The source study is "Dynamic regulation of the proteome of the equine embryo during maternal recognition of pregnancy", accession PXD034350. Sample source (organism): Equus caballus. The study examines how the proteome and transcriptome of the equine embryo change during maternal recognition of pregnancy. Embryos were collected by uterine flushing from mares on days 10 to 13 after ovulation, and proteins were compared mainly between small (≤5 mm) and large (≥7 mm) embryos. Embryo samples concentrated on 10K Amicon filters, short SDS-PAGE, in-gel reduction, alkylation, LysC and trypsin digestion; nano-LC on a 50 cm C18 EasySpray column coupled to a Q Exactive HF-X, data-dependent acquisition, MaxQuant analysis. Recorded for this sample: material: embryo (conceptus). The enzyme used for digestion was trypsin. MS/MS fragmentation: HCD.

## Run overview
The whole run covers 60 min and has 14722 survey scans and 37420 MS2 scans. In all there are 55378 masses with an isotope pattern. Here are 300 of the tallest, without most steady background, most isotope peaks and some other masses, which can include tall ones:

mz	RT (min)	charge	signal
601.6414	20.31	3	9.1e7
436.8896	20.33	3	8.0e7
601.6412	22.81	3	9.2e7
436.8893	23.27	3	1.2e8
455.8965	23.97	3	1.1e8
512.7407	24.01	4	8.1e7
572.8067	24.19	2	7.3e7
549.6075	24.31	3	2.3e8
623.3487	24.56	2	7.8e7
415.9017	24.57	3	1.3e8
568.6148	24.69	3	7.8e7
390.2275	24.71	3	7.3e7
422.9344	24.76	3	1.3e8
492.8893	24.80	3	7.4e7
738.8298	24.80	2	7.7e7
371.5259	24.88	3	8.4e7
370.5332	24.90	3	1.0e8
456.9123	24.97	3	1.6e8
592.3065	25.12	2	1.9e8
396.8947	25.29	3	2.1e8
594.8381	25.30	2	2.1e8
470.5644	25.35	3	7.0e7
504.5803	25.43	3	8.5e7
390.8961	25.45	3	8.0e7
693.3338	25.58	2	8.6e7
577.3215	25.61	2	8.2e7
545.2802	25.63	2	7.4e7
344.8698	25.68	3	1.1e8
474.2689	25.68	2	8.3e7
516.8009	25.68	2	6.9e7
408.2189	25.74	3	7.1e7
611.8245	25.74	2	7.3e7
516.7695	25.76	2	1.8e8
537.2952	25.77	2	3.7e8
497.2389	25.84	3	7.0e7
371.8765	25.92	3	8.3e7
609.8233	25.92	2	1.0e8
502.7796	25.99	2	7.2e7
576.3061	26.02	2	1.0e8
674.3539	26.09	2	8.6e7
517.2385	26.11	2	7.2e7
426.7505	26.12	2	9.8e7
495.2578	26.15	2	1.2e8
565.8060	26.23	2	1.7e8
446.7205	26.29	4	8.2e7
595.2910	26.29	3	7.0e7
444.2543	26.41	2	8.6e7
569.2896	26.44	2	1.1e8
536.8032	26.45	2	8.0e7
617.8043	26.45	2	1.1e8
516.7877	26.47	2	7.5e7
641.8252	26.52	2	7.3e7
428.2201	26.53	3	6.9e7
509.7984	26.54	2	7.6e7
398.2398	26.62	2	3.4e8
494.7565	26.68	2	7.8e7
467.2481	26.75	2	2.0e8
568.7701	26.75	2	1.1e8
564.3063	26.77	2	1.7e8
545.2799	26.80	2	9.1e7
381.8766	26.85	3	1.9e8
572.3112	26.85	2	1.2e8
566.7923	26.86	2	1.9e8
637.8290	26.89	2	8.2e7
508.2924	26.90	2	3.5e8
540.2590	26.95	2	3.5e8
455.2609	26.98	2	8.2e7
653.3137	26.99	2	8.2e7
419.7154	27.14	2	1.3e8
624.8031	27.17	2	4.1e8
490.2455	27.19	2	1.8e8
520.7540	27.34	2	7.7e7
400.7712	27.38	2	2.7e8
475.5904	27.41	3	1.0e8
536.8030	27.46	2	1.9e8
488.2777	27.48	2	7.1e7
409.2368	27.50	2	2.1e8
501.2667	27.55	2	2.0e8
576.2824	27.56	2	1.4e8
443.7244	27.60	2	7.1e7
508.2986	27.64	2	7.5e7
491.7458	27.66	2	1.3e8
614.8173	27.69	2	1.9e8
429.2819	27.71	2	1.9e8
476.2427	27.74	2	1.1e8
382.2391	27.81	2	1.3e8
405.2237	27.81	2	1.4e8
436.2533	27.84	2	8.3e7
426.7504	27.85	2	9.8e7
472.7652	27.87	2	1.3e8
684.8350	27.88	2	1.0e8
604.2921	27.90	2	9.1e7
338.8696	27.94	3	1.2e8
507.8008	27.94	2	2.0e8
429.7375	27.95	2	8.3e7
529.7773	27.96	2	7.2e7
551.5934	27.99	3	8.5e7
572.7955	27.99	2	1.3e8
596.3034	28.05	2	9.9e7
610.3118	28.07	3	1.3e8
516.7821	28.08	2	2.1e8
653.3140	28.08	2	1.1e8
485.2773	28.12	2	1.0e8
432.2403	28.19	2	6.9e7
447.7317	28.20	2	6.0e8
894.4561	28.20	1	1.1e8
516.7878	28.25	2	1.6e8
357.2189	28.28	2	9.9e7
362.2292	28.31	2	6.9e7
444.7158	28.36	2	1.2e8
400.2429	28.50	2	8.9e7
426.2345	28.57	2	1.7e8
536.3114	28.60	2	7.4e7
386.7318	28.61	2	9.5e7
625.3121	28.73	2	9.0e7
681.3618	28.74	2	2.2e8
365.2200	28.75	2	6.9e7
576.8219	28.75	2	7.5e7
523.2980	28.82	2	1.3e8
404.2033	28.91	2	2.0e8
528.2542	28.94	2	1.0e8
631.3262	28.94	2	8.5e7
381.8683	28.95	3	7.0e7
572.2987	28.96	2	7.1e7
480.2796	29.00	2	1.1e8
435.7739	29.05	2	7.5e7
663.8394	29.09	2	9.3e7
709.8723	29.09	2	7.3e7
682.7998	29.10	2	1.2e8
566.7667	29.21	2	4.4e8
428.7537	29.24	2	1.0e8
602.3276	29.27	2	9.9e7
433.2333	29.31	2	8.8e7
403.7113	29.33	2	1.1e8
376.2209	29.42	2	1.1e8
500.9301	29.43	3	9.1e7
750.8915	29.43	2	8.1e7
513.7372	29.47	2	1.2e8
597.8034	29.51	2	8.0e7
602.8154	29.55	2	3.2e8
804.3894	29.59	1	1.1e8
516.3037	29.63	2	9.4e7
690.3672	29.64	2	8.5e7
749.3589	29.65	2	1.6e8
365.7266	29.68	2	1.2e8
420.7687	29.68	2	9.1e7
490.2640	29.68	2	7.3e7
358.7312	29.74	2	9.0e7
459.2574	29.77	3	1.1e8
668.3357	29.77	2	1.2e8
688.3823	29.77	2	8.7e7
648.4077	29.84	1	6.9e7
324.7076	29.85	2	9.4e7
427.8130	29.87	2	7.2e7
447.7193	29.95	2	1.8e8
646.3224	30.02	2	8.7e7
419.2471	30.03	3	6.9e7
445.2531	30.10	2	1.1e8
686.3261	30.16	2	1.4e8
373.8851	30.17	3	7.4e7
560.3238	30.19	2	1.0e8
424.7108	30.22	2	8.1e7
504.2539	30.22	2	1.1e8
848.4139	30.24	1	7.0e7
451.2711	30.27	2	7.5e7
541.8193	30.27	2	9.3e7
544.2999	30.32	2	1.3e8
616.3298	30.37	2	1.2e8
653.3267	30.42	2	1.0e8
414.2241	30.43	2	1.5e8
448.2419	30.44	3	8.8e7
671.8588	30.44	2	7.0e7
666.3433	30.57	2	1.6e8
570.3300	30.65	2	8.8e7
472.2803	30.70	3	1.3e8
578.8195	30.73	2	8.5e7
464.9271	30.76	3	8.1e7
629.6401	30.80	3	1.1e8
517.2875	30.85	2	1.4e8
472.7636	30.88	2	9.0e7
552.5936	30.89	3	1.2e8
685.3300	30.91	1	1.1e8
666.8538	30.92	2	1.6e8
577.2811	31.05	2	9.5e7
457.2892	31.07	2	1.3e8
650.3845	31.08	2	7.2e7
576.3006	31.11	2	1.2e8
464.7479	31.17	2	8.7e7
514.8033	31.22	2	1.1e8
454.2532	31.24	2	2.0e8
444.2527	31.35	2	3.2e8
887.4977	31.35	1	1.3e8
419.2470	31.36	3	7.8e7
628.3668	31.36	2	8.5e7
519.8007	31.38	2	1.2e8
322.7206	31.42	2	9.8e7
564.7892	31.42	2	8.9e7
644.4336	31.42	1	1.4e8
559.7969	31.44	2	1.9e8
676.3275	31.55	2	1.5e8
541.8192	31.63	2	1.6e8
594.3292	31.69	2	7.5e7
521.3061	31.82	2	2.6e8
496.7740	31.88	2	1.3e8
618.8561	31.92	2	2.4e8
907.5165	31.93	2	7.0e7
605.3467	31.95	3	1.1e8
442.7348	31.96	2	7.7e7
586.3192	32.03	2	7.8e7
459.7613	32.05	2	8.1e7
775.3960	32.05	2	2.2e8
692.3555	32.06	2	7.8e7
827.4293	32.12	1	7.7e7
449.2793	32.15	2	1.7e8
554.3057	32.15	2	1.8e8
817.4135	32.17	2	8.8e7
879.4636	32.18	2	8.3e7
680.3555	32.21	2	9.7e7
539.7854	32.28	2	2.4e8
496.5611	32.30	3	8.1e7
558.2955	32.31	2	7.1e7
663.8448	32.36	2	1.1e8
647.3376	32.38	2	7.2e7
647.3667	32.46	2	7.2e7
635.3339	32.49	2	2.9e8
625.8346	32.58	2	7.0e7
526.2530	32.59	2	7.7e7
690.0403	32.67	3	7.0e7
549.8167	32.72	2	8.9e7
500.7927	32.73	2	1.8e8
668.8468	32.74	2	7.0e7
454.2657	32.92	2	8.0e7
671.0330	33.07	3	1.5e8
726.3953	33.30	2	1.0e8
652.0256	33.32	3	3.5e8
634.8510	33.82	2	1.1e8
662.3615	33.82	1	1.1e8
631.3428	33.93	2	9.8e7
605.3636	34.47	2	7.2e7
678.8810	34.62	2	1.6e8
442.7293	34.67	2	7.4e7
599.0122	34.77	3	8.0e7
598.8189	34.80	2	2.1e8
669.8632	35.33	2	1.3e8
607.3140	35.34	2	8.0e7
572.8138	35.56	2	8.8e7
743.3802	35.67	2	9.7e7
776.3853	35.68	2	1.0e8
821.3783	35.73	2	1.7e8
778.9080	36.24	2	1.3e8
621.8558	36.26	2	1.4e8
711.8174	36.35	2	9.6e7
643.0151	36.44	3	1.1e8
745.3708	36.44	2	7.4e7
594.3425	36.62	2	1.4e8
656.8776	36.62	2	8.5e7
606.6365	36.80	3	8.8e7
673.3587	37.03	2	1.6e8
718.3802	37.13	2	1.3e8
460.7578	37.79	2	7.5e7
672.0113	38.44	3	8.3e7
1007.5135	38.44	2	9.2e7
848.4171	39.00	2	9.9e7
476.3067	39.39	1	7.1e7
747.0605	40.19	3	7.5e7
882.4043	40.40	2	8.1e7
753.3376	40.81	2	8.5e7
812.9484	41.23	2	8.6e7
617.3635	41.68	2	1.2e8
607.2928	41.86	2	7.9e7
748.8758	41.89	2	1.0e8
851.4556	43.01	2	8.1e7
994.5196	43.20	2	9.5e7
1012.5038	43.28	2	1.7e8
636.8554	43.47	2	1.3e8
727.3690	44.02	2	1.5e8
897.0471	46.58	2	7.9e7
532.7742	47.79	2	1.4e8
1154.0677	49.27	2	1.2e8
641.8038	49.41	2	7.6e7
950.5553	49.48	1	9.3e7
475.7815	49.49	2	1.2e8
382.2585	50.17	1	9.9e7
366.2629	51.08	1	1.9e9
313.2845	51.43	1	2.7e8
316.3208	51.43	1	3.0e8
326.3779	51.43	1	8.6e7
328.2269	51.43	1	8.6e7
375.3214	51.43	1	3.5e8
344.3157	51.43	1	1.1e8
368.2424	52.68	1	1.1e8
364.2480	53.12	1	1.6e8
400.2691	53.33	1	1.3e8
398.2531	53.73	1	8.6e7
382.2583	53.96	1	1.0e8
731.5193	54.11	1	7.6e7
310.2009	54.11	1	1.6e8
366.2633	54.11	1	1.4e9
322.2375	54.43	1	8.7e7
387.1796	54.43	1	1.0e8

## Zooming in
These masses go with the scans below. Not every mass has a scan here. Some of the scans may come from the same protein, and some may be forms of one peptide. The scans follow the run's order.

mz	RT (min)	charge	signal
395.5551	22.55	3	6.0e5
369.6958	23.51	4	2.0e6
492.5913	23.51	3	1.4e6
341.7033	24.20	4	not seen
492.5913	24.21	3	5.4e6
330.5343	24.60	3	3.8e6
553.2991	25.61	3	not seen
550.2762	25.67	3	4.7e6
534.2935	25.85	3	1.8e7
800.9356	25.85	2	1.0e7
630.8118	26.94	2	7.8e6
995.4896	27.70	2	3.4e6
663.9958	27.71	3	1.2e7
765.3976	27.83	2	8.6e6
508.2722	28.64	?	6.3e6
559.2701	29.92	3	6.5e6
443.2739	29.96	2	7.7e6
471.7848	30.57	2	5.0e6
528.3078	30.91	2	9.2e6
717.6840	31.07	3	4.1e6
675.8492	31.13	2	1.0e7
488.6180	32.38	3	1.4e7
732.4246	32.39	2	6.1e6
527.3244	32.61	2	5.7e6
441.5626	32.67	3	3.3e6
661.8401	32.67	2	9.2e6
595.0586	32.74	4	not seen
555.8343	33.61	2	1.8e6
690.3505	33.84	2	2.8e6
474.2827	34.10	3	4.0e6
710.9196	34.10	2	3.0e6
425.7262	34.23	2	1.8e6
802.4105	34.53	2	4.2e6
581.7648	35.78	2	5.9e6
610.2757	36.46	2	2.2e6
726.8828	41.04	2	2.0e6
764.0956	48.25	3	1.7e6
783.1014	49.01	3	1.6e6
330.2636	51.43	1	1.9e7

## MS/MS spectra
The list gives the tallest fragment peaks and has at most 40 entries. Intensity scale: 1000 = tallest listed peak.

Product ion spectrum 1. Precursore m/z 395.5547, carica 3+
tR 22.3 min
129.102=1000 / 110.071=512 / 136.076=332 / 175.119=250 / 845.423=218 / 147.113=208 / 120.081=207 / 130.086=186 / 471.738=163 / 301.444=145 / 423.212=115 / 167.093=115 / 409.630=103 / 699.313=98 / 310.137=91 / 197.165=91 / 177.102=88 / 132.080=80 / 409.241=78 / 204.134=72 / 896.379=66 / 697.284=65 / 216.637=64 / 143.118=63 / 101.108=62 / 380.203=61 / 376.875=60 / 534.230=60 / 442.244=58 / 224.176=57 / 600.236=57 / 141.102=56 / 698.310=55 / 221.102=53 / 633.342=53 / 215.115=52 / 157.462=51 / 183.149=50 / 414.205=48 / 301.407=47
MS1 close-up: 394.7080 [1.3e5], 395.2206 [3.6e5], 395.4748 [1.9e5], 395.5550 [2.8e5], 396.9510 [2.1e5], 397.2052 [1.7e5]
Plausible peptides:
#1 KLPPDSHYVK via the M+1 peak (99%)
From: Glutathione S-transferase (LOC100069318, A0A9L0RCJ2)
Peak annotations: y1-H2O 129.102 | H immonium 110.071 | Y immonium 136.076 | y7 845.423 | y1 147.113 | y1-NH3 130.086 | y8++ 471.738 | y7++ 423.212 | internal PDSHYV 699.313 | internal PPD 310.137 | y3 409.241 | a1 101.108 | internal PPDSH 534.230 | b2-H2O 224.176 | y5 633.342 | y7-H2O++ 414.205

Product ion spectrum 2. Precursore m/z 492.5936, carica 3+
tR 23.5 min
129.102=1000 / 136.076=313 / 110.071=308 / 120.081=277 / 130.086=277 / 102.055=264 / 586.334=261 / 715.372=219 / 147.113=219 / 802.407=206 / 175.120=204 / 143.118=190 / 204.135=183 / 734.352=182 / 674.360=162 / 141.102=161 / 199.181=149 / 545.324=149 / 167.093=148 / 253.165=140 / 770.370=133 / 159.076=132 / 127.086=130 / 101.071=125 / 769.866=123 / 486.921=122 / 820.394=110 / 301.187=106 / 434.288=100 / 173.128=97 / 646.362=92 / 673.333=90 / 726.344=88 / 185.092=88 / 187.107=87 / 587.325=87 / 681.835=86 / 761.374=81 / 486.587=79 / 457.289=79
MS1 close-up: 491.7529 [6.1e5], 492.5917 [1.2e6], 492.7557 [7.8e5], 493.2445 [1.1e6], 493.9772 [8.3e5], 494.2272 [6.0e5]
Plausible peptides: unidentified

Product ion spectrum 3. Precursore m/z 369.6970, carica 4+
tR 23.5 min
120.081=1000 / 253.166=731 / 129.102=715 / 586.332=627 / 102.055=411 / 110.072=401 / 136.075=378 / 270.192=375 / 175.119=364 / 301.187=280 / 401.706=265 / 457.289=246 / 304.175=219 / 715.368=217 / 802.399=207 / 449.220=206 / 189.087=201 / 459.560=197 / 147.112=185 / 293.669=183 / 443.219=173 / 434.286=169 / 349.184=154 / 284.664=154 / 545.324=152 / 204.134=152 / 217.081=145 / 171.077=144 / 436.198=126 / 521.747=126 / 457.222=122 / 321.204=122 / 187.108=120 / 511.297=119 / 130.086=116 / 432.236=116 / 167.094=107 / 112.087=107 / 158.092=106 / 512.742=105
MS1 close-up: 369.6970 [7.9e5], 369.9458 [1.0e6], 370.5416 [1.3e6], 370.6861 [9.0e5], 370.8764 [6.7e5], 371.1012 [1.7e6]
Plausible peptides: no peptide assigned

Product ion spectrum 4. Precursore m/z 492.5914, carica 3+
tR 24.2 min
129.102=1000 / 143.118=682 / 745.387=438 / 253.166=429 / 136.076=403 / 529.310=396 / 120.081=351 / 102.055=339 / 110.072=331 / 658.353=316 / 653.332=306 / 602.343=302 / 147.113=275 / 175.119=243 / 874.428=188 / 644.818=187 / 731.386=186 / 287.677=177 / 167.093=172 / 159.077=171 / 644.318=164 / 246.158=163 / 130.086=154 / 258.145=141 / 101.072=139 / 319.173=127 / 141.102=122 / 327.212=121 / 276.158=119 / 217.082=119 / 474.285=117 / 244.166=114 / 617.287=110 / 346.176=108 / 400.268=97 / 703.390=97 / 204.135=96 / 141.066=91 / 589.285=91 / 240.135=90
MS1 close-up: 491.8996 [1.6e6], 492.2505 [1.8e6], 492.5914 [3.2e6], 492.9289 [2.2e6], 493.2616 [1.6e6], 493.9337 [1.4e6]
Plausible peptides:
#1 [+57.0215]-IRFQESEERPK (85%)
From: Heat shock 70 kDa protein 4 (HSPA4, F6YZJ4)
Peak annotations: y1-H2O 129.102 | a1 143.118 | y6 745.387 | y4 529.310 | F immonium 120.081 | E immonium 102.055 | y5 658.353 | y10++ 653.332 | b4 602.343 | y1 147.113 | y7 874.428 | y10-NH3++ 644.818 | b5 731.386 | y1-NH3 130.086 | Q immonium 101.072 | b2 327.212 | internal ES 217.082 | b3 474.285 | y2 244.166 | y3 400.268 | a5 703.390

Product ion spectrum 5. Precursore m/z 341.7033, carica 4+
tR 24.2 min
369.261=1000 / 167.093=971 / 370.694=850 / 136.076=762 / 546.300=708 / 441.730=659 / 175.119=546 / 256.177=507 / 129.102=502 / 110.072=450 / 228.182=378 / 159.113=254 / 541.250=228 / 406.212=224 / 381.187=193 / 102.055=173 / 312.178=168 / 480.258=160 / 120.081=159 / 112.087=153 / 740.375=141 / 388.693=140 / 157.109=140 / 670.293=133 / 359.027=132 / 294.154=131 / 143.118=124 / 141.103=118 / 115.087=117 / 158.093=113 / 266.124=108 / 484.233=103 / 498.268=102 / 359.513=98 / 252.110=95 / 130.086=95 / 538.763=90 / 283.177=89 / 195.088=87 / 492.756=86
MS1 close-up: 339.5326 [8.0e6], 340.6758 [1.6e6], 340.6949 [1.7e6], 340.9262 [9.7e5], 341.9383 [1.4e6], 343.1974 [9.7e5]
Plausible peptides:
#1 RVLIAAH[+57.0215]GNSLR (75%)
From: Phosphoglycerate mutase (PGAM1, F7DQS6), if the peptide is right
Peak annotations: b3 369.261 | y6++ 370.694 | y5 546.300 | y8++ 441.730 | y1 175.119 | b2 256.177 | H immonium 110.072 | a2 228.182 | y7++ 406.212 | R-NH3 immonium 112.087 | y6 740.375 | y1-H2O 157.109 | y1-NH3 158.093 | internal AH[+57.0215] 266.124 | y9++ 498.268 | internal H[+57.0215]G 252.110

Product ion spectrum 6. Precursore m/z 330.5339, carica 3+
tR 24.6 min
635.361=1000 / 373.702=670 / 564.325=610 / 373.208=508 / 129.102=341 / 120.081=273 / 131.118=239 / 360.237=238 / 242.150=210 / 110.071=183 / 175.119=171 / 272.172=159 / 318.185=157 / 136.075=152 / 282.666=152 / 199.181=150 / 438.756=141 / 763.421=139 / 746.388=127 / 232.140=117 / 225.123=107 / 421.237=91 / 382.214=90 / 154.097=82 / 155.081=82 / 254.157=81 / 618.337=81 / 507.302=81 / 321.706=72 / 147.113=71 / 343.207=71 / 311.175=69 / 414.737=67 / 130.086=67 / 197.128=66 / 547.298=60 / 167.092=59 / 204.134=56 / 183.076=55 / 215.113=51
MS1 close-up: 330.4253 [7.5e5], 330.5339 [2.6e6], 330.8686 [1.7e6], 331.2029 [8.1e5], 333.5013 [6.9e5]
Plausible peptides:
#1 ILQAGFK[+57.0215]R (70%)
From: Microtubule-associated protein RP/EB family member 1 (MAPRE1, A0A3Q2KTH0), if the peptide is right
Peak annotations: y5 635.361 | y6-NH3++ 373.702 | y4 564.325 | F immonium 120.081 | y2 360.237 | internal LQ 242.150 | y1 175.119 | y5++ 318.185 | y4++ 282.666 | a2 199.181 | y7++ 438.756 | y6 763.421 | y6-NH3 746.388 | y6++ 382.214 | y3++ 254.157 | y5-NH3 618.337 | y3 507.302 | y2-NH3 343.207 | y4-NH3 547.298

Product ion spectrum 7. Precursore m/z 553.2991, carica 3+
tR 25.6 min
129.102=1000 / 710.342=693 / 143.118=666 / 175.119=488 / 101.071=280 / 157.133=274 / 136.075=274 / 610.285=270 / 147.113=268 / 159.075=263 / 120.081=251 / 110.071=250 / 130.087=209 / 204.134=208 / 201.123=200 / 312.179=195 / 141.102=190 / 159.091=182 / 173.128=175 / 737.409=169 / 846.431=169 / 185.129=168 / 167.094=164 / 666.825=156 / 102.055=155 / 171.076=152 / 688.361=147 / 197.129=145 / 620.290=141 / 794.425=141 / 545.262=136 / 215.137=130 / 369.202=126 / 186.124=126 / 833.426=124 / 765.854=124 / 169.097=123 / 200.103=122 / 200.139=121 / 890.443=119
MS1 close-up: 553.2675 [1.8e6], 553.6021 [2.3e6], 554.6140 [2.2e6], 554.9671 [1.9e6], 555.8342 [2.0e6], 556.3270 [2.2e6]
Plausible peptides:
#1 KIAQGNLSSAD[+57.0215]VQAAK (35%)
From: Ubiquinol-cytochrome c reductase core protein 2 (UQCRC2, A0A3Q2HD59), if the peptide is right
Peak annotations: y1-H2O 129.102 | Q immonium 101.071 | y1 147.113 | y1-NH3 130.087 | y2-NH3 201.123 | y8 846.431 | y6 688.361 | y2-H2O 200.139

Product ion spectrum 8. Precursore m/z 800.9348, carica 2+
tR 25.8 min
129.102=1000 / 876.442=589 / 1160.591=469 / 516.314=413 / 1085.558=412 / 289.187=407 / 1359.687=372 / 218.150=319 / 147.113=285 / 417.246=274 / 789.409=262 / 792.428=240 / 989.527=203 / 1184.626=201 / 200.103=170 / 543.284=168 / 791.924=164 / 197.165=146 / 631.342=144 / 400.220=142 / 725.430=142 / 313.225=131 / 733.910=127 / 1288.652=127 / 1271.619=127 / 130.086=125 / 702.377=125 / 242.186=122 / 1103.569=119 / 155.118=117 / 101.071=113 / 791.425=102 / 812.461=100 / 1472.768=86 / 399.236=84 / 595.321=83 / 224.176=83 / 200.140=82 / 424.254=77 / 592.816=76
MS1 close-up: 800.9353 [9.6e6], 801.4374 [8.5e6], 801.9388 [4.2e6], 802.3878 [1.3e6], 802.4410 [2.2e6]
Plausible peptides:
#1 KIAQGNLSSADVQAAK (99%)
From: Ubiquinol-cytochrome c reductase core protein 2 (UQCRC2, A0A3Q2HD59)
Peak annotations: y1-H2O 129.102 | y9 876.442 | y12 1160.591 | y5 516.314 | b11 1085.558 | y3 289.187 | y14 1359.687 | y2 218.150 | y1 147.113 | y4 417.246 | y8 789.409 | parent-NH3++ 792.428 | y10 989.527 | b12 1184.626 | internal AQ 200.103 | b11++ 543.284 | parent-H2O++ 791.924 | y6 631.342 | y4-NH3 400.220 | b7 725.430 | b3 313.225 | y13 1288.652 | y13-NH3 1271.619 | y1-NH3 130.086 | y7 702.377 | b2 242.186 | y11 1103.569 | Q immonium 101.071 | b8 812.461 | y15 1472.768 | y4-H2O 399.236 | b6-NH3 595.321 | b2-H2O 224.176 | y2-H2O 200.140 | b4-NH3 424.254 | b12++ 592.816

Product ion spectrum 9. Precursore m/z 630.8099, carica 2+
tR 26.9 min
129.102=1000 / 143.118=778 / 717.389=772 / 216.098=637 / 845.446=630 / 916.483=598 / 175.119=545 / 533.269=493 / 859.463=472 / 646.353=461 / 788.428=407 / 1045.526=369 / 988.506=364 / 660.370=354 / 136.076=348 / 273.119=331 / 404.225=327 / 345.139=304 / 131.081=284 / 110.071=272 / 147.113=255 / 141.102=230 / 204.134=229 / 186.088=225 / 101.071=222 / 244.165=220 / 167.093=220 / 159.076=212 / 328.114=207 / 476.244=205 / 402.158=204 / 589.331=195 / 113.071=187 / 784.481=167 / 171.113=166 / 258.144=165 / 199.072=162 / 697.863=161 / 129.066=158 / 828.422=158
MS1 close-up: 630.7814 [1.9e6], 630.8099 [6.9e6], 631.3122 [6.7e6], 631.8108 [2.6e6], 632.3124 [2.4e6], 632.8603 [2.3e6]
Plausible peptides: no peptide assigned

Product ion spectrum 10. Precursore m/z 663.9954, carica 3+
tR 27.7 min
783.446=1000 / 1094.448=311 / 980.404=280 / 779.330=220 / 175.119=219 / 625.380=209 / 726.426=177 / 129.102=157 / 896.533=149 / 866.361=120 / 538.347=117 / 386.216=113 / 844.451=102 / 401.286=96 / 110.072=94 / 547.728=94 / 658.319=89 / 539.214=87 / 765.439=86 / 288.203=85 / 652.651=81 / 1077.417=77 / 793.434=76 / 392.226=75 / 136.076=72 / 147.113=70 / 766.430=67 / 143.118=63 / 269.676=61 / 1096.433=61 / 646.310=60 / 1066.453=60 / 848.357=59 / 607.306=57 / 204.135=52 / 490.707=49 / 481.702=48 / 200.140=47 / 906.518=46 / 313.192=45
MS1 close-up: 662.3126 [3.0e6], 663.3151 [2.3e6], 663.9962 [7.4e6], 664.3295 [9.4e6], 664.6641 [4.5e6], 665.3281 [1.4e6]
Plausible peptides:
#1 AGSRYEDSNNLGTSHLLR (99%)
From: Ubiquinol-cytochrome c reductase core protein 2 (UQCRC2, A0A3Q2HD59)
Peak annotations: y7 783.446 | b10 1094.448 | b9 980.404 | b7 779.330 | y1 175.119 | y5 625.380 | y6 726.426 | y8 896.533 | b8 866.361 | y4 538.347 | y3 401.286 | H immonium 110.072 | b10++ 547.728 | parent-NH3+++ 658.319 | b10-NH3++ 539.214 | y7-H2O 765.439 | y2 288.203 | b10-NH3 1077.417 | y7++ 392.226 | Y immonium 136.076 | y4++ 269.676 | a10 1066.453 | b8-H2O 848.357 | b9++ 490.707 | b9-H2O++ 481.702 | y5++ 313.192

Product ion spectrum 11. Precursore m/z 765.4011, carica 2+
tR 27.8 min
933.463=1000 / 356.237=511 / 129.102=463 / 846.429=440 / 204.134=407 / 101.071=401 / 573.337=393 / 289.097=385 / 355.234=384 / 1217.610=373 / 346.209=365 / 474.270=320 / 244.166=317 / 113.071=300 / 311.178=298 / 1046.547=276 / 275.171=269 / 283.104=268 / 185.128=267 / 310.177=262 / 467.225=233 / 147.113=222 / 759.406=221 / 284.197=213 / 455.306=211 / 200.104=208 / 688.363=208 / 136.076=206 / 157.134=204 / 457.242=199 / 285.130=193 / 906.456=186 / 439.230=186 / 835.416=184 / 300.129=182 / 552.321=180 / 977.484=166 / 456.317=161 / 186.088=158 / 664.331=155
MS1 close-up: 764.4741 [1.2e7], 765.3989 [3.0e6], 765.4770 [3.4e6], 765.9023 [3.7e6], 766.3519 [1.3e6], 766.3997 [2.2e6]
Plausible peptides: no confident match

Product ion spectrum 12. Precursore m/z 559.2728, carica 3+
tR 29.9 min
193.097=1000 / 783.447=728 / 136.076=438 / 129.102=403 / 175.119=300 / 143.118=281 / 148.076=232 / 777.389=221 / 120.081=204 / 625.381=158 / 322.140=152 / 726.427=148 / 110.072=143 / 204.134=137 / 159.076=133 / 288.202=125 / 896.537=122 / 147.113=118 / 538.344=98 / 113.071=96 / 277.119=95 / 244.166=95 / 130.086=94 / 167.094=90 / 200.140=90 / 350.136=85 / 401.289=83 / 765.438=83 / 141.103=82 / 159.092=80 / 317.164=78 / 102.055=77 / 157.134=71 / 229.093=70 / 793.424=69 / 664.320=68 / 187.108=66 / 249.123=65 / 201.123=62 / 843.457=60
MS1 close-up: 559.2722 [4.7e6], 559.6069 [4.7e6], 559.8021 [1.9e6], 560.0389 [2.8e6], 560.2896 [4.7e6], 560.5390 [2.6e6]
Relative to scan 10, this peptide measures about 314.17 Da lighter. Recurring here: scan 10's y1, y2, y3, y4, y5, y6, y7 and y8.
Plausible peptides:
#1 [+57.0215]-YEDSNNLGTSHLLR (60%)
#2 YE[+57.0215]DSNNLGTSHLLR (15%)
From: Ubiquinol-cytochrome c reductase core protein 2 (UQCRC2, A0A3Q2HD59), if the peptide is right
Peak annotations, assuming the first: a1 193.097 | y7 783.447 | Y immonium 136.076 | y1 175.119 | y5 625.381 | a2 322.140 | y6 726.427 | H immonium 110.072 | internal GT 159.076 | y2 288.202 | y8 896.537 | y4 538.344 | b2 350.136 | y3 401.289 | y7-H2O 765.438 | E immonium 102.055 | internal NN 229.093

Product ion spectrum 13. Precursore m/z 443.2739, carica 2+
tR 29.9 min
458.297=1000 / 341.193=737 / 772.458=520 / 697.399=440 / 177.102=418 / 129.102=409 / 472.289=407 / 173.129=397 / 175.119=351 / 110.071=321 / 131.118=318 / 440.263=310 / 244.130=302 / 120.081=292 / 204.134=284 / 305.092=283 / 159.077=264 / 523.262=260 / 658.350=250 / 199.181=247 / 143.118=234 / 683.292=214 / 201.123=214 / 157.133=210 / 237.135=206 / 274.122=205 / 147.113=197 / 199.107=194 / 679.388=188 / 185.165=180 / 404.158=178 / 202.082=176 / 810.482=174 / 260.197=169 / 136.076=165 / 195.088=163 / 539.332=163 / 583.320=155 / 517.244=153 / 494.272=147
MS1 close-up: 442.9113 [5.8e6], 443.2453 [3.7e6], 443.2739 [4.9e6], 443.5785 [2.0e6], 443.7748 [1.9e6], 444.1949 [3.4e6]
Plausible peptides:
#1 ISNIPTIK (99%)
From: Glutathione S-transferase (LOC100069318, A0A9L0RCJ2)
Peak annotations: y4 458.297 | y7 772.458 | y1-H2O 129.102 | a2 173.129 | b2 201.123 | y1 147.113 | y2 260.197
Another precursor seems to contribute: LC[+57.0215]SGVLGTVVHGK (3+), giving y2 204.134 | b2 274.122 | y3 341.193 | y4 440.263 | b5 517.244 | y5 539.332 | y7 697.399 | y8 810.482

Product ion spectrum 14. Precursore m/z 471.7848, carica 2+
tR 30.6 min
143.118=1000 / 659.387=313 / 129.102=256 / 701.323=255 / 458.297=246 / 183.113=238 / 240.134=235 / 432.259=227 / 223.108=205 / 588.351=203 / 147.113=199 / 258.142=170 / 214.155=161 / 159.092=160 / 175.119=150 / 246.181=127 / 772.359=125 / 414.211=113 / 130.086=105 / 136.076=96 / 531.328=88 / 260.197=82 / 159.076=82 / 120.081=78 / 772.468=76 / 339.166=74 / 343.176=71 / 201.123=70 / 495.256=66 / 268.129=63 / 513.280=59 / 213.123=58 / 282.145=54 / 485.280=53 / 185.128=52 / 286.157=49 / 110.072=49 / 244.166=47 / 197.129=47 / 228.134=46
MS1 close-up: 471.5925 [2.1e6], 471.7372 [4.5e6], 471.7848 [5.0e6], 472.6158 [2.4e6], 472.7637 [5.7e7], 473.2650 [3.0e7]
Against scan 13, this peptide measures about 57.02 Da heavier. The peaks in common include scan 13's y1, y2, y4 and y7. Shifted by that mass: that scan's b2 to 258.142.
Plausible peptides:
#1 [+57.0215]-ISNIPTIK (85%)
From: Glutathione S-transferase (LOC100069318, A0A9L0RCJ2)
Peak annotations: a1 143.118 | y1-H2O 129.102 | y4 458.297 | b2-H2O 240.134 | y1 147.113 | b2 258.142 | y1-NH3 130.086 | y2 260.197 | y7 772.468 | b4 485.280

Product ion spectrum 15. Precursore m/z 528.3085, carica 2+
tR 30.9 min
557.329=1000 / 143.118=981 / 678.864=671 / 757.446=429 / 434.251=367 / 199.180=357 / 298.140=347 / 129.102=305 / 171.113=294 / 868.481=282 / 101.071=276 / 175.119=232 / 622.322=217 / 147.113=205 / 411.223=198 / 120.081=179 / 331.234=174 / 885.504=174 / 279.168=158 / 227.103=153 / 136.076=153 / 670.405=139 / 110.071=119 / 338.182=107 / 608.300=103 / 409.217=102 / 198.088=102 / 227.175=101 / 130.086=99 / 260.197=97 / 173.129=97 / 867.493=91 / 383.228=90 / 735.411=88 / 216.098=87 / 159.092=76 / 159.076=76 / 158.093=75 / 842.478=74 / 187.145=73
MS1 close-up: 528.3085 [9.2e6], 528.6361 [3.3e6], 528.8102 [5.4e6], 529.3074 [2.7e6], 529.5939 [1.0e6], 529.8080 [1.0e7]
Plausible peptides:
#1 AVQSLPEALK (99%)
From: Sulfotransferase (CHST4, A0A3Q2HU28)
Peak annotations: y5 557.329 | a2 143.118 | y7 757.446 | y8-H2O++ 434.251 | internal PEA 298.140 | y1-H2O 129.102 | b2 171.113 | y8-NH3 868.481 | Q immonium 101.071 | y1 147.113 | internal LPEA 411.223 | y3 331.234 | y8 885.504 | y5++ 279.168 | internal PE 227.103 | internal QS-H2O 198.088 | y1-NH3 130.086 | y2 260.197 | y8-H2O 867.493 | internal QS 216.098

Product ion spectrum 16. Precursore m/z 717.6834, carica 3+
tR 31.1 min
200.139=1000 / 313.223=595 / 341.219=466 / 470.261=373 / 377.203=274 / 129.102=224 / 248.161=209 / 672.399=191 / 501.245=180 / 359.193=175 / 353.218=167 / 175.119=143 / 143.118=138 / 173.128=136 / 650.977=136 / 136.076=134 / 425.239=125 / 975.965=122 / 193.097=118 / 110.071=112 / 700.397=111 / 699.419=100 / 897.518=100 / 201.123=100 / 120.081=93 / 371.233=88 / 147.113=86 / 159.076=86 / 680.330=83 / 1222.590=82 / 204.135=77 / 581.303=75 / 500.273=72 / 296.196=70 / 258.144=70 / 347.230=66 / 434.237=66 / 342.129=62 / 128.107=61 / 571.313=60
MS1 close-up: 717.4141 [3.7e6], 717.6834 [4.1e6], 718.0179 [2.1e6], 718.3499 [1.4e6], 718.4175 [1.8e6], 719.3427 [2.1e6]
Plausible peptides:
#1 VTPDELHHYVQNHFTSAR (90%)
From: Ubiquinol-cytochrome c reductase core protein 2 (UQCRC2, A0A3Q2HD59)
Peak annotations: y1 175.119 | a2 173.128 | y16+++ 650.977 | Y immonium 136.076 | y16++ 975.965 | H immonium 110.071 | b2 201.123 | F immonium 120.081 | y11++ 680.330 | y10 1222.590 | y5 581.303 | y4 434.237

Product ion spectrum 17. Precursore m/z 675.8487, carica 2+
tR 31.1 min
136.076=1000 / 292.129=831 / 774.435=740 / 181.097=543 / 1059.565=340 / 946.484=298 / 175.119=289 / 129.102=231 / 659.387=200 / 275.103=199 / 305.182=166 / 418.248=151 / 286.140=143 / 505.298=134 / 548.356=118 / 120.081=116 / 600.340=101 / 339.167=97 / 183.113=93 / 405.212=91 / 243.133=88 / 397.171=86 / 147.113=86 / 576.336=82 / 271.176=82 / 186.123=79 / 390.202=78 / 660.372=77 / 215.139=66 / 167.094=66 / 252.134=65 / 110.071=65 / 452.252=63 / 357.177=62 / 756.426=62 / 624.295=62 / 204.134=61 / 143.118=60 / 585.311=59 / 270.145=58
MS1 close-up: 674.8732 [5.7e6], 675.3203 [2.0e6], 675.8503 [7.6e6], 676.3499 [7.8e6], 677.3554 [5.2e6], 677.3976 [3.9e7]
Plausible peptides:
#1 YQLD[+57.0215]PTASISAK (90%)
From: Non-selective voltage-gated ion channel VDAC2 (VDAC2, A0A9L0STX8)
Peak annotations: Y immonium 136.076 | b2 292.129 | y8 774.435 | y10 1059.565 | y9 946.484 | y1-H2O 129.102 | b2-NH3 275.103 | y3 305.182 | internal LD[+57.0215] 286.140 | y5 505.298 | b3 405.212 | y1 147.113 | y6 576.336 | internal PTA-H2O 252.134 | internal PTAS 357.177 | y8-H2O 756.426 | y11-H2O++ 585.311 | internal PTA 270.145

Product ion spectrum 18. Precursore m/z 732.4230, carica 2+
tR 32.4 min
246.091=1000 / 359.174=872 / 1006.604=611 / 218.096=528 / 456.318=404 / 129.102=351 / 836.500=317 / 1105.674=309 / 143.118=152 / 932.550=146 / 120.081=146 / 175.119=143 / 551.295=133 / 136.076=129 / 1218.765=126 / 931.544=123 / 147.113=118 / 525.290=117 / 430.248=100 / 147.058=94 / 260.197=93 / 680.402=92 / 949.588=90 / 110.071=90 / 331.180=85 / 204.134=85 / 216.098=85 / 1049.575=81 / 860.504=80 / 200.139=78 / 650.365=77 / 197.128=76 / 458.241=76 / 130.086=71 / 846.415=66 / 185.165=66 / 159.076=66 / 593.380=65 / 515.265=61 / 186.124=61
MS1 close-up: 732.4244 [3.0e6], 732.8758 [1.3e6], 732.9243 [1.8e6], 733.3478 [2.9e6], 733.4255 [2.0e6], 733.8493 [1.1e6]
Plausible peptides:
#1 [+43.0058]-MALVGLGVSHPVLK (85%)
From: Ubiquinol-cytochrome c reductase core protein 2 (UQCRC2, A0A3Q2HD59)
Peak annotations: b2 246.091 | b3 359.174 | y10 1006.604 | a2 218.096 | y4 456.318 | y1-H2O 129.102 | y8 836.500 | y11 1105.674 | y9-NH3 932.550 | y12 1218.765 | y1 147.113 | a4 430.248 | a1 147.058 | y2 260.197 | y9 949.588 | H immonium 110.071 | a3 331.180 | b13-H2O++ 650.365 | internal PV 197.128 | b4 458.241 | y1-NH3 130.086 | y5 593.380 | b5 515.265

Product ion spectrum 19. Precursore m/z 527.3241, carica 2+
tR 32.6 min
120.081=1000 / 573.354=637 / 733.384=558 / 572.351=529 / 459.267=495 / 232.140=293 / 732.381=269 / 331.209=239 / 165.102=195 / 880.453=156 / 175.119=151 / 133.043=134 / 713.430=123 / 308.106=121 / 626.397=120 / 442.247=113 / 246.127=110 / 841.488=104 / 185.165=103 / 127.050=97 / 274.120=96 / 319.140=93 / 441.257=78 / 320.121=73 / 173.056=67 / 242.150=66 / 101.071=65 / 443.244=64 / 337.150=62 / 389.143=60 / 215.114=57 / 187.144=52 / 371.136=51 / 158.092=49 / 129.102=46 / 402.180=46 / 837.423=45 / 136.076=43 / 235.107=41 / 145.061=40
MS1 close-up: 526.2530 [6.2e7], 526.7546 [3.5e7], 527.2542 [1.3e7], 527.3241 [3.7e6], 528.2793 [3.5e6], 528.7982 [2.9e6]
Plausible peptides:
#1 VLQSPALGLR (90%)
From: Ras GTPase-activating-like protein IQGAP1 (IQGAP1, A0A3Q2HXB2)
Peak annotations: y1 175.119 | y7 713.430 | y6 626.397 | y8 841.488 | a2 185.165 | Q immonium 101.071 | y1-NH3 158.092
Another precursor seems to contribute: GDFC[+57.0215]IQVGR (2+), giving b2 173.056 | y2 232.140 | y3 331.209 | y4 459.267 | y5 572.351 | y6 732.381

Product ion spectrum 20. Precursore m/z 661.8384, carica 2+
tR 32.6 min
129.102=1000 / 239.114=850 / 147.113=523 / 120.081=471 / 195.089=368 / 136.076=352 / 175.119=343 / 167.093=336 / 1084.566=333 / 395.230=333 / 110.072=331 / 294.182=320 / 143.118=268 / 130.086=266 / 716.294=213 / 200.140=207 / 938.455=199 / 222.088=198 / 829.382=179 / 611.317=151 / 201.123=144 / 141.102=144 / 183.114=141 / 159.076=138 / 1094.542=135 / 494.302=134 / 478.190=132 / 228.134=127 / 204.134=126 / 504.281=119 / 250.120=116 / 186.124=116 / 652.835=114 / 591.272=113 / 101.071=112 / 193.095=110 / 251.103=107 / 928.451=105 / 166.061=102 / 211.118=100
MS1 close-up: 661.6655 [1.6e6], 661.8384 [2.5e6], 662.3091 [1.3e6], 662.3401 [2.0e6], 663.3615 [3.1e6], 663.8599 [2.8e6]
Plausible peptides:
#1 THSDQFLVTFK (99%)
From: ATP synthase subunit gamma (ATP5F1C, A0A3Q2HP00)
Peak annotations: y1-H2O 129.102 | b2 239.114 | y1 147.113 | F immonium 120.081 | y9 1084.566 | y3 395.230 | H immonium 110.072 | y2 294.182 | y1-NH3 130.086 | b6 716.294 | b7 829.382 | y10++ 611.317 | internal VT 201.123 | internal VT-H2O 183.114 | y4 494.302 | internal SDQF 478.190 | parent-H2O++ 652.835 | Q immonium 101.071 | b8 928.451 | a2 211.118

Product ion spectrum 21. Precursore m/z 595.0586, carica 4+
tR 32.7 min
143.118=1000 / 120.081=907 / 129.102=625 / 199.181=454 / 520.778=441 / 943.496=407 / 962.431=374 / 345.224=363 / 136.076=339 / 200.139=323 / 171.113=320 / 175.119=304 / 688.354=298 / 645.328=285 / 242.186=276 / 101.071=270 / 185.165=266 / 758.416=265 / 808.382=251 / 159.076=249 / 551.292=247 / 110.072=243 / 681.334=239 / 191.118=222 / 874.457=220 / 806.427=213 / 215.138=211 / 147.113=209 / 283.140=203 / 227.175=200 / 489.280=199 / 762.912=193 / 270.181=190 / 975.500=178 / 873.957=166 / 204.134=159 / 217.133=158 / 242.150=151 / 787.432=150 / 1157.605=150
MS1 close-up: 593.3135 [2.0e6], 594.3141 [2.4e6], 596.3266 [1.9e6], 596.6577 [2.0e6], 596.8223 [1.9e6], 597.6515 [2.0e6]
Plausible peptides:
#1 AVAFQNPQAH[+57.0215]VIENLHAAAYR (35%)
From: Ubiquinol-cytochrome c reductase core protein 2 (UQCRC2, A0A3Q2HD59), if the peptide is right
Peak annotations: a2 143.118 | F immonium 120.081 | Y immonium 136.076 | b2 171.113 | y1 175.119 | y6 688.354 | Q immonium 101.071 | y5 551.292 | H immonium 110.072 | y15++ 13C 874.457 | y15++ 873.957 | b3 242.150 | y10 1157.605

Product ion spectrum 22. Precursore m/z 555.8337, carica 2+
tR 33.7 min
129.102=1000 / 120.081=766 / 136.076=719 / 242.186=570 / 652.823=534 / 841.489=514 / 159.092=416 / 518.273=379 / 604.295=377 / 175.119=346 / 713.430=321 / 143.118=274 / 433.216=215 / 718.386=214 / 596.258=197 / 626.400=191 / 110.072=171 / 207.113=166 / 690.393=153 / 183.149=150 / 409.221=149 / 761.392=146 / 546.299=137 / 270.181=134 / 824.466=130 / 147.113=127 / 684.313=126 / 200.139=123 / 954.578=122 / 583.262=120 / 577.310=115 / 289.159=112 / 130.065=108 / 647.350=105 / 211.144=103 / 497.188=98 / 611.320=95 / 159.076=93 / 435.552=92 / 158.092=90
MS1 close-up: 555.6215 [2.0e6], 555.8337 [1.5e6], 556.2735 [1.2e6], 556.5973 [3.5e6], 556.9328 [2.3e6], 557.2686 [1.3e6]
Against scan 19, this peptide measures about 57.02 Da heavier. Shared peaks include that scan's y1, y6, y7 and y8.
Plausible peptides:
#1 [+57.0215]-VLQSPALGLR (80%)
From: Ras GTPase-activating-like protein IQGAP1 (IQGAP1, A0A3Q2HXB2), if the peptide is right
Peak annotations: a1 129.102 | a2 242.186 | y8 841.489 | y1 175.119 | y7 713.430 | y6 626.400 | b2 270.181 | y8-NH3 824.466 | y9 954.578 | y1-NH3 158.092

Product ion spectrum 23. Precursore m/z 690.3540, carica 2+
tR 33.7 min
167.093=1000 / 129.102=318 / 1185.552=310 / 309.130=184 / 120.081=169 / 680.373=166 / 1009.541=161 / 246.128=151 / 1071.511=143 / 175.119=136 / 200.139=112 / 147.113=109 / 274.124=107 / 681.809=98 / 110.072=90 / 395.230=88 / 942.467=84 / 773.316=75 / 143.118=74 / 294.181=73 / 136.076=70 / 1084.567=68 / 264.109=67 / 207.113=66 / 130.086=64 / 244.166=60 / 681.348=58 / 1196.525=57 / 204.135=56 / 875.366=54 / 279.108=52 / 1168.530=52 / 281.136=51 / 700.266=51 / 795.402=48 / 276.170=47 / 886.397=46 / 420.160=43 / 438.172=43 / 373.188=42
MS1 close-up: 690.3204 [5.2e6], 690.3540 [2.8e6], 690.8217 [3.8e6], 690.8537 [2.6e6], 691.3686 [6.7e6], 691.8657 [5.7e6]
Plausible peptides:
#1 [+57.0215]-THSDQFLVTFK (40%)
#2 TH[+57.0215]SDQFLVTFK (35%)
From: ATP synthase subunit gamma (ATP5F1C, A0A3Q2HP00), if the peptide is right
Peak annotations, assuming the first: y1-H2O 129.102 | F immonium 120.081 | y1 147.113 | H immonium 110.072 | y3 395.230 | b6 773.316 | y2 294.181 | y9 1084.567 | y1-NH3 130.086 | parent-H2O++ 681.348 | y2-H2O 276.170 | b7 886.397

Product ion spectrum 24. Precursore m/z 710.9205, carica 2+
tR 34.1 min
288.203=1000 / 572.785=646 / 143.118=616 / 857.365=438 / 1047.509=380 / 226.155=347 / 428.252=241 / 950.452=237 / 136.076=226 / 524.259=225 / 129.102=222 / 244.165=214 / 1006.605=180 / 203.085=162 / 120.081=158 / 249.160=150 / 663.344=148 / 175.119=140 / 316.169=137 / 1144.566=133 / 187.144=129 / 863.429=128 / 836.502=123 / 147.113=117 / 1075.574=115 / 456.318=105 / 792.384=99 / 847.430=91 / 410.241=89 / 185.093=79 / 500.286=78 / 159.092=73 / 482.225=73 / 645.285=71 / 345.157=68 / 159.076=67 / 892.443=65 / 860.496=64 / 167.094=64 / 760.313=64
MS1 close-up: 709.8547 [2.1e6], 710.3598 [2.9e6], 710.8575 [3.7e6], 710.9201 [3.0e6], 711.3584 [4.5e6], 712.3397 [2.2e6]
Compared with scan 18, the neutral mass is about 43.01 Da lighter. Shared peaks include that scan's y1, y4, y8 and y10. Shifted by that mass: scan 18's b2 to 203.085, b3 to 316.169.
Plausible peptides:
#1 MALVGLGVSHPVLK (90%)
From: Ubiquinol-cytochrome c reductase core protein 2 (UQCRC2, A0A3Q2HD59)
Peak annotations: y1-H2O 129.102 | y10 1006.605 | b2 203.085 | b3 316.169 | y8 836.502 | y1 147.113 | y4 456.318 | y8-NH3++ 410.241
Another precursor seems to contribute: LYPPSAEYPDLR (2+), giving y1 175.119 | y2 288.203 | y4 500.286 | y5 663.344 | y6 792.384 | y7 863.429 | y8 950.452 | y9 1047.509 | y10 1144.566

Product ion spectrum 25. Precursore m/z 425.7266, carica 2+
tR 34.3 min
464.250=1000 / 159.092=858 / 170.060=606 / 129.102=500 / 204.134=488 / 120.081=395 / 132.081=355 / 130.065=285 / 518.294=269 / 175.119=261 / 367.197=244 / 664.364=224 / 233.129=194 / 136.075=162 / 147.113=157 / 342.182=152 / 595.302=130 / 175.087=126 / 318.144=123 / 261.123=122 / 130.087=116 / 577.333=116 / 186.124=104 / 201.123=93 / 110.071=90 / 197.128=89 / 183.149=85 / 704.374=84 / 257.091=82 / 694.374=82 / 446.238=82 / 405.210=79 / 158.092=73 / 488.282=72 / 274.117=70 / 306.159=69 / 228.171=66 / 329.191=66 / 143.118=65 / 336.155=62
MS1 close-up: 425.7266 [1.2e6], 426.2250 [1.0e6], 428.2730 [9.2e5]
Plausible peptides:
#1 WSLPYGK (99%)
From: Sulfotransferase (CHST4, A0A3Q2HU28)
Peak annotations: y4 464.250 | W immonium 159.092 | y1-H2O 129.102 | y2 204.134 | y3 367.197 | y6 664.364 | internal PY-CO 233.129 | Y immonium 136.075 | y1 147.113 | internal PYG 318.144 | internal PY 261.123 | y1-NH3 130.087 | y5 577.333 | y2-H2O 186.124 | internal SL 201.123 | y4-H2O 446.238 | b2 274.117

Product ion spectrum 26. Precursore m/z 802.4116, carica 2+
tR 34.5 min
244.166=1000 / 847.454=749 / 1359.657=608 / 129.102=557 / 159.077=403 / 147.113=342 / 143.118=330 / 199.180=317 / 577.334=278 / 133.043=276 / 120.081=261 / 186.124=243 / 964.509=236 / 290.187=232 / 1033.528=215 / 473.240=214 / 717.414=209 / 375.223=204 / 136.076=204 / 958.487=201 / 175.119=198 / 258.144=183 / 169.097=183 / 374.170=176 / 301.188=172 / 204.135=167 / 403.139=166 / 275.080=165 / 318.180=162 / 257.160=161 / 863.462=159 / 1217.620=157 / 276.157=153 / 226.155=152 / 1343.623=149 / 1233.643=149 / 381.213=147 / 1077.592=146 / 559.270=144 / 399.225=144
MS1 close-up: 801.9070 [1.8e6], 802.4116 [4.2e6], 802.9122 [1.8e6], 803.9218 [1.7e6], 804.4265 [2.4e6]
Plausible peptides:
#1 LLC[+57.0215]NQQPFEVVEK (90%)
From: Sulfotransferase (CHST4, A0A3Q2HU28)
Peak annotations: y7 847.454 | y1-H2O 129.102 | y1 147.113 | a2 199.180 | C(cam) immonium 133.043 | F immonium 120.081 | internal PFEV 473.240 | y3 375.223 | y8-NH3 958.487 | y2-H2O 258.144 | internal PFE 374.170 | internal C[+57.0215]NQ 403.139 | y10 1217.620 | y2 276.157

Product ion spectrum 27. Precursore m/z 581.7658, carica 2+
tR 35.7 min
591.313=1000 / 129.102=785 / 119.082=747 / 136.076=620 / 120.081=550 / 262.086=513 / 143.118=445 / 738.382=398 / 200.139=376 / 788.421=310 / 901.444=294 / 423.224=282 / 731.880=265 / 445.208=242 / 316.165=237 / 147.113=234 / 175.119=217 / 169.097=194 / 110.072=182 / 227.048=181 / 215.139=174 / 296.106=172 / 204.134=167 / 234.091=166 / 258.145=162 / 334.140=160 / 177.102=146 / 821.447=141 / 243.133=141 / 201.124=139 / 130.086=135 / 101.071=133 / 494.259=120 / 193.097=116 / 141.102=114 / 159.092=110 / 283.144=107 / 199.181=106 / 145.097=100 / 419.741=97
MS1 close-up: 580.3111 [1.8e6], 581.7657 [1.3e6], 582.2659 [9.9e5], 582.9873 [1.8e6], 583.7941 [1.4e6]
Plausible peptides:
#1 TC[+57.0215]YFPAFEK (99%)
From: Glutathione S-transferase (LOC100069318, A0A9L0RCJ2)
Peak annotations: y5 591.313 | y1-H2O 129.102 | Y immonium 136.076 | F immonium 120.081 | b2 262.086 | y6 738.382 | y7 901.444 | y3 423.224 | internal PAFE 445.208 | internal FPA 316.165 | y1 147.113 | internal PA 169.097 | a2 234.091 | y2-H2O 258.145 | y1-NH3 130.086 | y4 494.259 | internal PA-CO 141.102

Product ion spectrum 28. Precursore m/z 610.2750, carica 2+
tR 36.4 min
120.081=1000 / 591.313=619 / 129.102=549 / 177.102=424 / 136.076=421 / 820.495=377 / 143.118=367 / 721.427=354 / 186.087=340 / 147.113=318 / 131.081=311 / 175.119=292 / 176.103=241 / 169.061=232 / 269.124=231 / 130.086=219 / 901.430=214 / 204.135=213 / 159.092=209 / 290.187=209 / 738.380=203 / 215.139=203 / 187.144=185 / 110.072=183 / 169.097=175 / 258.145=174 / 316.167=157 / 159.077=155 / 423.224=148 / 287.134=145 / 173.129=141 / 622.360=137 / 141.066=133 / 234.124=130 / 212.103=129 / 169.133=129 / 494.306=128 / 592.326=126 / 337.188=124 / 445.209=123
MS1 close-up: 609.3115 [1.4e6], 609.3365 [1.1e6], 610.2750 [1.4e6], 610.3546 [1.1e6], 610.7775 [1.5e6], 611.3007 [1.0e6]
Compared with scan 27, the neutral mass is about 57.02 Da heavier. Recurring here: that scan's y1, y3, y5 and y6.
Plausible peptides:
#1 [+57.0215]-TC[+57.0215]YFPAFEK (85%)
From: Glutathione S-transferase (LOC100069318, A0A9L0RCJ2)
Peak annotations: F immonium 120.081 | y5 591.313 | y1-H2O 129.102 | Y immonium 136.076 | y1 147.113 | a1 131.081 | y1-NH3 130.086 | y6 738.380 | y2-H2O 258.145 | internal FPA 316.167 | b1 159.077 | y3 423.224 | internal PAFE 445.209

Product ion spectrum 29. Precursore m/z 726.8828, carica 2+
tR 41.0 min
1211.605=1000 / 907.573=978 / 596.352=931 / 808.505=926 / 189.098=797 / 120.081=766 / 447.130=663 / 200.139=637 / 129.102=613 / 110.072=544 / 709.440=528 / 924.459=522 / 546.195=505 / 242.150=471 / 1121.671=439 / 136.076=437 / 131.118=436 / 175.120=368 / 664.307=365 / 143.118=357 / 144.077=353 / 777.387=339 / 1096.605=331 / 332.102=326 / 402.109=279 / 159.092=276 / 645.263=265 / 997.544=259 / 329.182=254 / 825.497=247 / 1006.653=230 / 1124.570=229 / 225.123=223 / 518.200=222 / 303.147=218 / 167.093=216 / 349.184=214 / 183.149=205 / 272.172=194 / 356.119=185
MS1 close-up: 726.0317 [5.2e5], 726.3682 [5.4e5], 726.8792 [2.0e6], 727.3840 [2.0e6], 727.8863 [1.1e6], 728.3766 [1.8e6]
Plausible peptides:
#1 LQSSLFLWESSR (90%)
From: Sulfotransferase (CHST4, A0A3Q2HU28)
Peak annotations: y10 1211.605 | F immonium 120.081 | y7 924.459 | b2 242.150 | y1 175.120 | y5 664.307 | y6 777.387 | W immonium 159.092 | b3 329.182 | y9 1124.570 | b2-NH3 225.123 | y3 349.184

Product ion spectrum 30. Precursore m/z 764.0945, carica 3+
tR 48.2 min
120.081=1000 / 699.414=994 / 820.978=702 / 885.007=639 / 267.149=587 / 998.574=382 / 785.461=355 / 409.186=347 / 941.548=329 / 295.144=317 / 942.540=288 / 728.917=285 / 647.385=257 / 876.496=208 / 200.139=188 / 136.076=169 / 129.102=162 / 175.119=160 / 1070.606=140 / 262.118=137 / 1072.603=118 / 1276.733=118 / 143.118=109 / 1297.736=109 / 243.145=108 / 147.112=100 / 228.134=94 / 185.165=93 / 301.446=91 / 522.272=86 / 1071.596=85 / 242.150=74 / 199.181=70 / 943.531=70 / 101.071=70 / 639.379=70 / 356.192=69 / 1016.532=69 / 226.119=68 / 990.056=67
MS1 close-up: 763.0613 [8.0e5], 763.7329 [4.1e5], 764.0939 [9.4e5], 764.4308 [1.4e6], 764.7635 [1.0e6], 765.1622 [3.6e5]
Plausible peptides:
#1 FFNLQALYPLLRDPSLNLR (99%)
From: Sulfotransferase (CHST4, A0A3Q2HU28)
Peak annotations: F immonium 120.081 | y6 699.414 | y14++ 820.978 | y15++ 885.007 | a2 267.149 | y17++ 998.574 | y13++ 785.461 | b3 409.186 | y16++ 941.548 | b2 295.144 | y12++ 728.917 | y11++ 647.385 | y15-NH3++ 876.496 | internal NL-CO 200.139 | Y immonium 136.076 | y1 175.119 | internal FN 262.118 | y11-NH3 1276.733 | internal NL 228.134 | b4 522.272 | internal LQ 242.150 | Q immonium 101.071 | internal NLQ 356.192 | y17-NH3++ 990.056

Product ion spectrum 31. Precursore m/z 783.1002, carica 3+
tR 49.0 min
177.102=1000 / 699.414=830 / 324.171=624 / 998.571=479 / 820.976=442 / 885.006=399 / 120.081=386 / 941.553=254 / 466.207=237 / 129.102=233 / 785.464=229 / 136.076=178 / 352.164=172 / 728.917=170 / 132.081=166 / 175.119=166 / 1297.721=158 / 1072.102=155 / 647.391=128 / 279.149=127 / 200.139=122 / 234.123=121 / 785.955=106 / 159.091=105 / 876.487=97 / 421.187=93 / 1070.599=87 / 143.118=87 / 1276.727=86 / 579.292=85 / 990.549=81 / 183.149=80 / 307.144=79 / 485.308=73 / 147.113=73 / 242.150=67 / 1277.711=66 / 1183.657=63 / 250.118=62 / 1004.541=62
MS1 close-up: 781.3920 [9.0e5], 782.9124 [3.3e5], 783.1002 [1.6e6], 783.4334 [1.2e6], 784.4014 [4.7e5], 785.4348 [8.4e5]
Against scan 30, the neutral mass is about 57.02 Da heavier. Shared peaks include that scan's y6, y11++, y12++, y13++, y14++, y15++, y16++ and y17++. Moved by the same mass: scan 30's b2 to 352.164, b3 to 466.207, b4 to 579.292.
Plausible peptides:
#1 [+57.0215]-FFNLQALYPLLRDPSLNLR (80%)
From: Sulfotransferase (CHST4, A0A3Q2HU28), if the peptide is right
Peak annotations: a1 177.102 | y6 699.414 | a2 324.171 | y17++ 998.571 | y14++ 820.976 | y15++ 885.006 | F immonium 120.081 | y16++ 941.553 | b3 466.207 | y13++ 785.464 | Y immonium 136.076 | b2 352.164 | y12++ 728.917 | y1 175.119 | y18++ 1072.102 | y11++ 647.391 | y15-NH3++ 876.487 | y11-NH3 1276.727 | b4 579.292 | internal LQ 242.150

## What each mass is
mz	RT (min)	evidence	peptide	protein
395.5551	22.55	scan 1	KLPPDSHYVK via the M+1 peak	Glutathione S-transferase (A0A9L0RCJ2)
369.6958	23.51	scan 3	unassigned	-
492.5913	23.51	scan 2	unassigned	-
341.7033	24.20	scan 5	RVLIAAH[+57.0215]GNSLR (uncertain)	PGAM1, if the peptide is right
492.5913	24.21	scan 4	[+57.0215]-IRFQESEERPK	HSPA4
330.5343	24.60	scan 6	ILQAGFK[+57.0215]R (uncertain)	MAPRE1, if the peptide is right
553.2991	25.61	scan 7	KIAQGNLSSAD[+57.0215]VQAAK (only a guess)	UQCRC2, if the peptide is right
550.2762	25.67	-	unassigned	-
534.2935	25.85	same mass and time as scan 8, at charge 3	KIAQGNLSSADVQAAK	UQCRC2
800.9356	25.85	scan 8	KIAQGNLSSADVQAAK	UQCRC2
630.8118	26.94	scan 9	unassigned	-
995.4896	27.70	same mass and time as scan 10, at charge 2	AGSRYEDSNNLGTSHLLR	UQCRC2
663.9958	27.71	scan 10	AGSRYEDSNNLGTSHLLR	UQCRC2
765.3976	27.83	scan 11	unassigned	-
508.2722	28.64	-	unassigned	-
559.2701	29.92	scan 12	[+57.0215]-YEDSNNLGTSHLLR (uncertain)	UQCRC2, if the peptide is right
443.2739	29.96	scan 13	ISNIPTIK	Glutathione S-transferase (A0A9L0RCJ2)
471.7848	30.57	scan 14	[+57.0215]-ISNIPTIK	Glutathione S-transferase (A0A9L0RCJ2)
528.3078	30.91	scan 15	AVQSLPEALK	CHST4
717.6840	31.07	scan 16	VTPDELHHYVQNHFTSAR	UQCRC2
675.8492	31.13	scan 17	YQLD[+57.0215]PTASISAK	VDAC2
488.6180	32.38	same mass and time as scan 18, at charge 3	[+43.0058]-MALVGLGVSHPVLK	UQCRC2
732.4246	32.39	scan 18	[+43.0058]-MALVGLGVSHPVLK	UQCRC2
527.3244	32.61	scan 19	VLQSPALGLR	IQGAP1
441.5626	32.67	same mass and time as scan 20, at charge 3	THSDQFLVTFK	ATP5F1C
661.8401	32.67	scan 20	THSDQFLVTFK	ATP5F1C
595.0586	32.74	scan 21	AVAFQNPQAH[+57.0215]VIENLHAAAYR (only a guess)	UQCRC2, if the peptide is right
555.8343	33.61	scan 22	[+57.0215]-VLQSPALGLR (uncertain)	IQGAP1, if the peptide is right
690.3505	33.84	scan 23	[+57.0215]-THSDQFLVTFK (only a guess)	ATP5F1C, if the peptide is right
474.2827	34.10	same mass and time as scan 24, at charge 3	MALVGLGVSHPVLK	UQCRC2
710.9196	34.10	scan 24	MALVGLGVSHPVLK	UQCRC2
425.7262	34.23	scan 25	WSLPYGK	CHST4
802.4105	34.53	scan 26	LLC[+57.0215]NQQPFEVVEK	CHST4
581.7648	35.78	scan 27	TC[+57.0215]YFPAFEK	Glutathione S-transferase (A0A9L0RCJ2)
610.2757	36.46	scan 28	[+57.0215]-TC[+57.0215]YFPAFEK	Glutathione S-transferase (A0A9L0RCJ2)
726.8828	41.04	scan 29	LQSSLFLWESSR	CHST4
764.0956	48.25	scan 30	FFNLQALYPLLRDPSLNLR	CHST4
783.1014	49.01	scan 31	[+57.0215]-FFNLQALYPLLRDPSLNLR (uncertain)	CHST4, if the peptide is right
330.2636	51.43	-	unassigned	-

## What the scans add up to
- Scans 1, 13, 14, 27 and 28: 3 peptides of Glutathione S-transferase (LOC100069318, A0A9L0RCJ2). These scans cover residues 130-138, 188-195 and 205-214 of its 222 residues.
- Scans 8, 10, 16, 18 and 24: 4 peptides of Ubiquinol-cytochrome c reductase core protein 2 (UQCRC2, A0A3Q2HD59). These scans cover residues 67-84, 200-231 and 360-375 of its 459 residues. Scans 7, 12 and 21 may belong here too.
- Scans 15, 25, 26, 29 and 30: 5 peptides of Sulfotransferase (CHST4, A0A3Q2HU28). These scans cover residues 121-132, 157-169, 184-202, 262-271 and 339-345 of its 392 residues. Scan 31 may belong here too.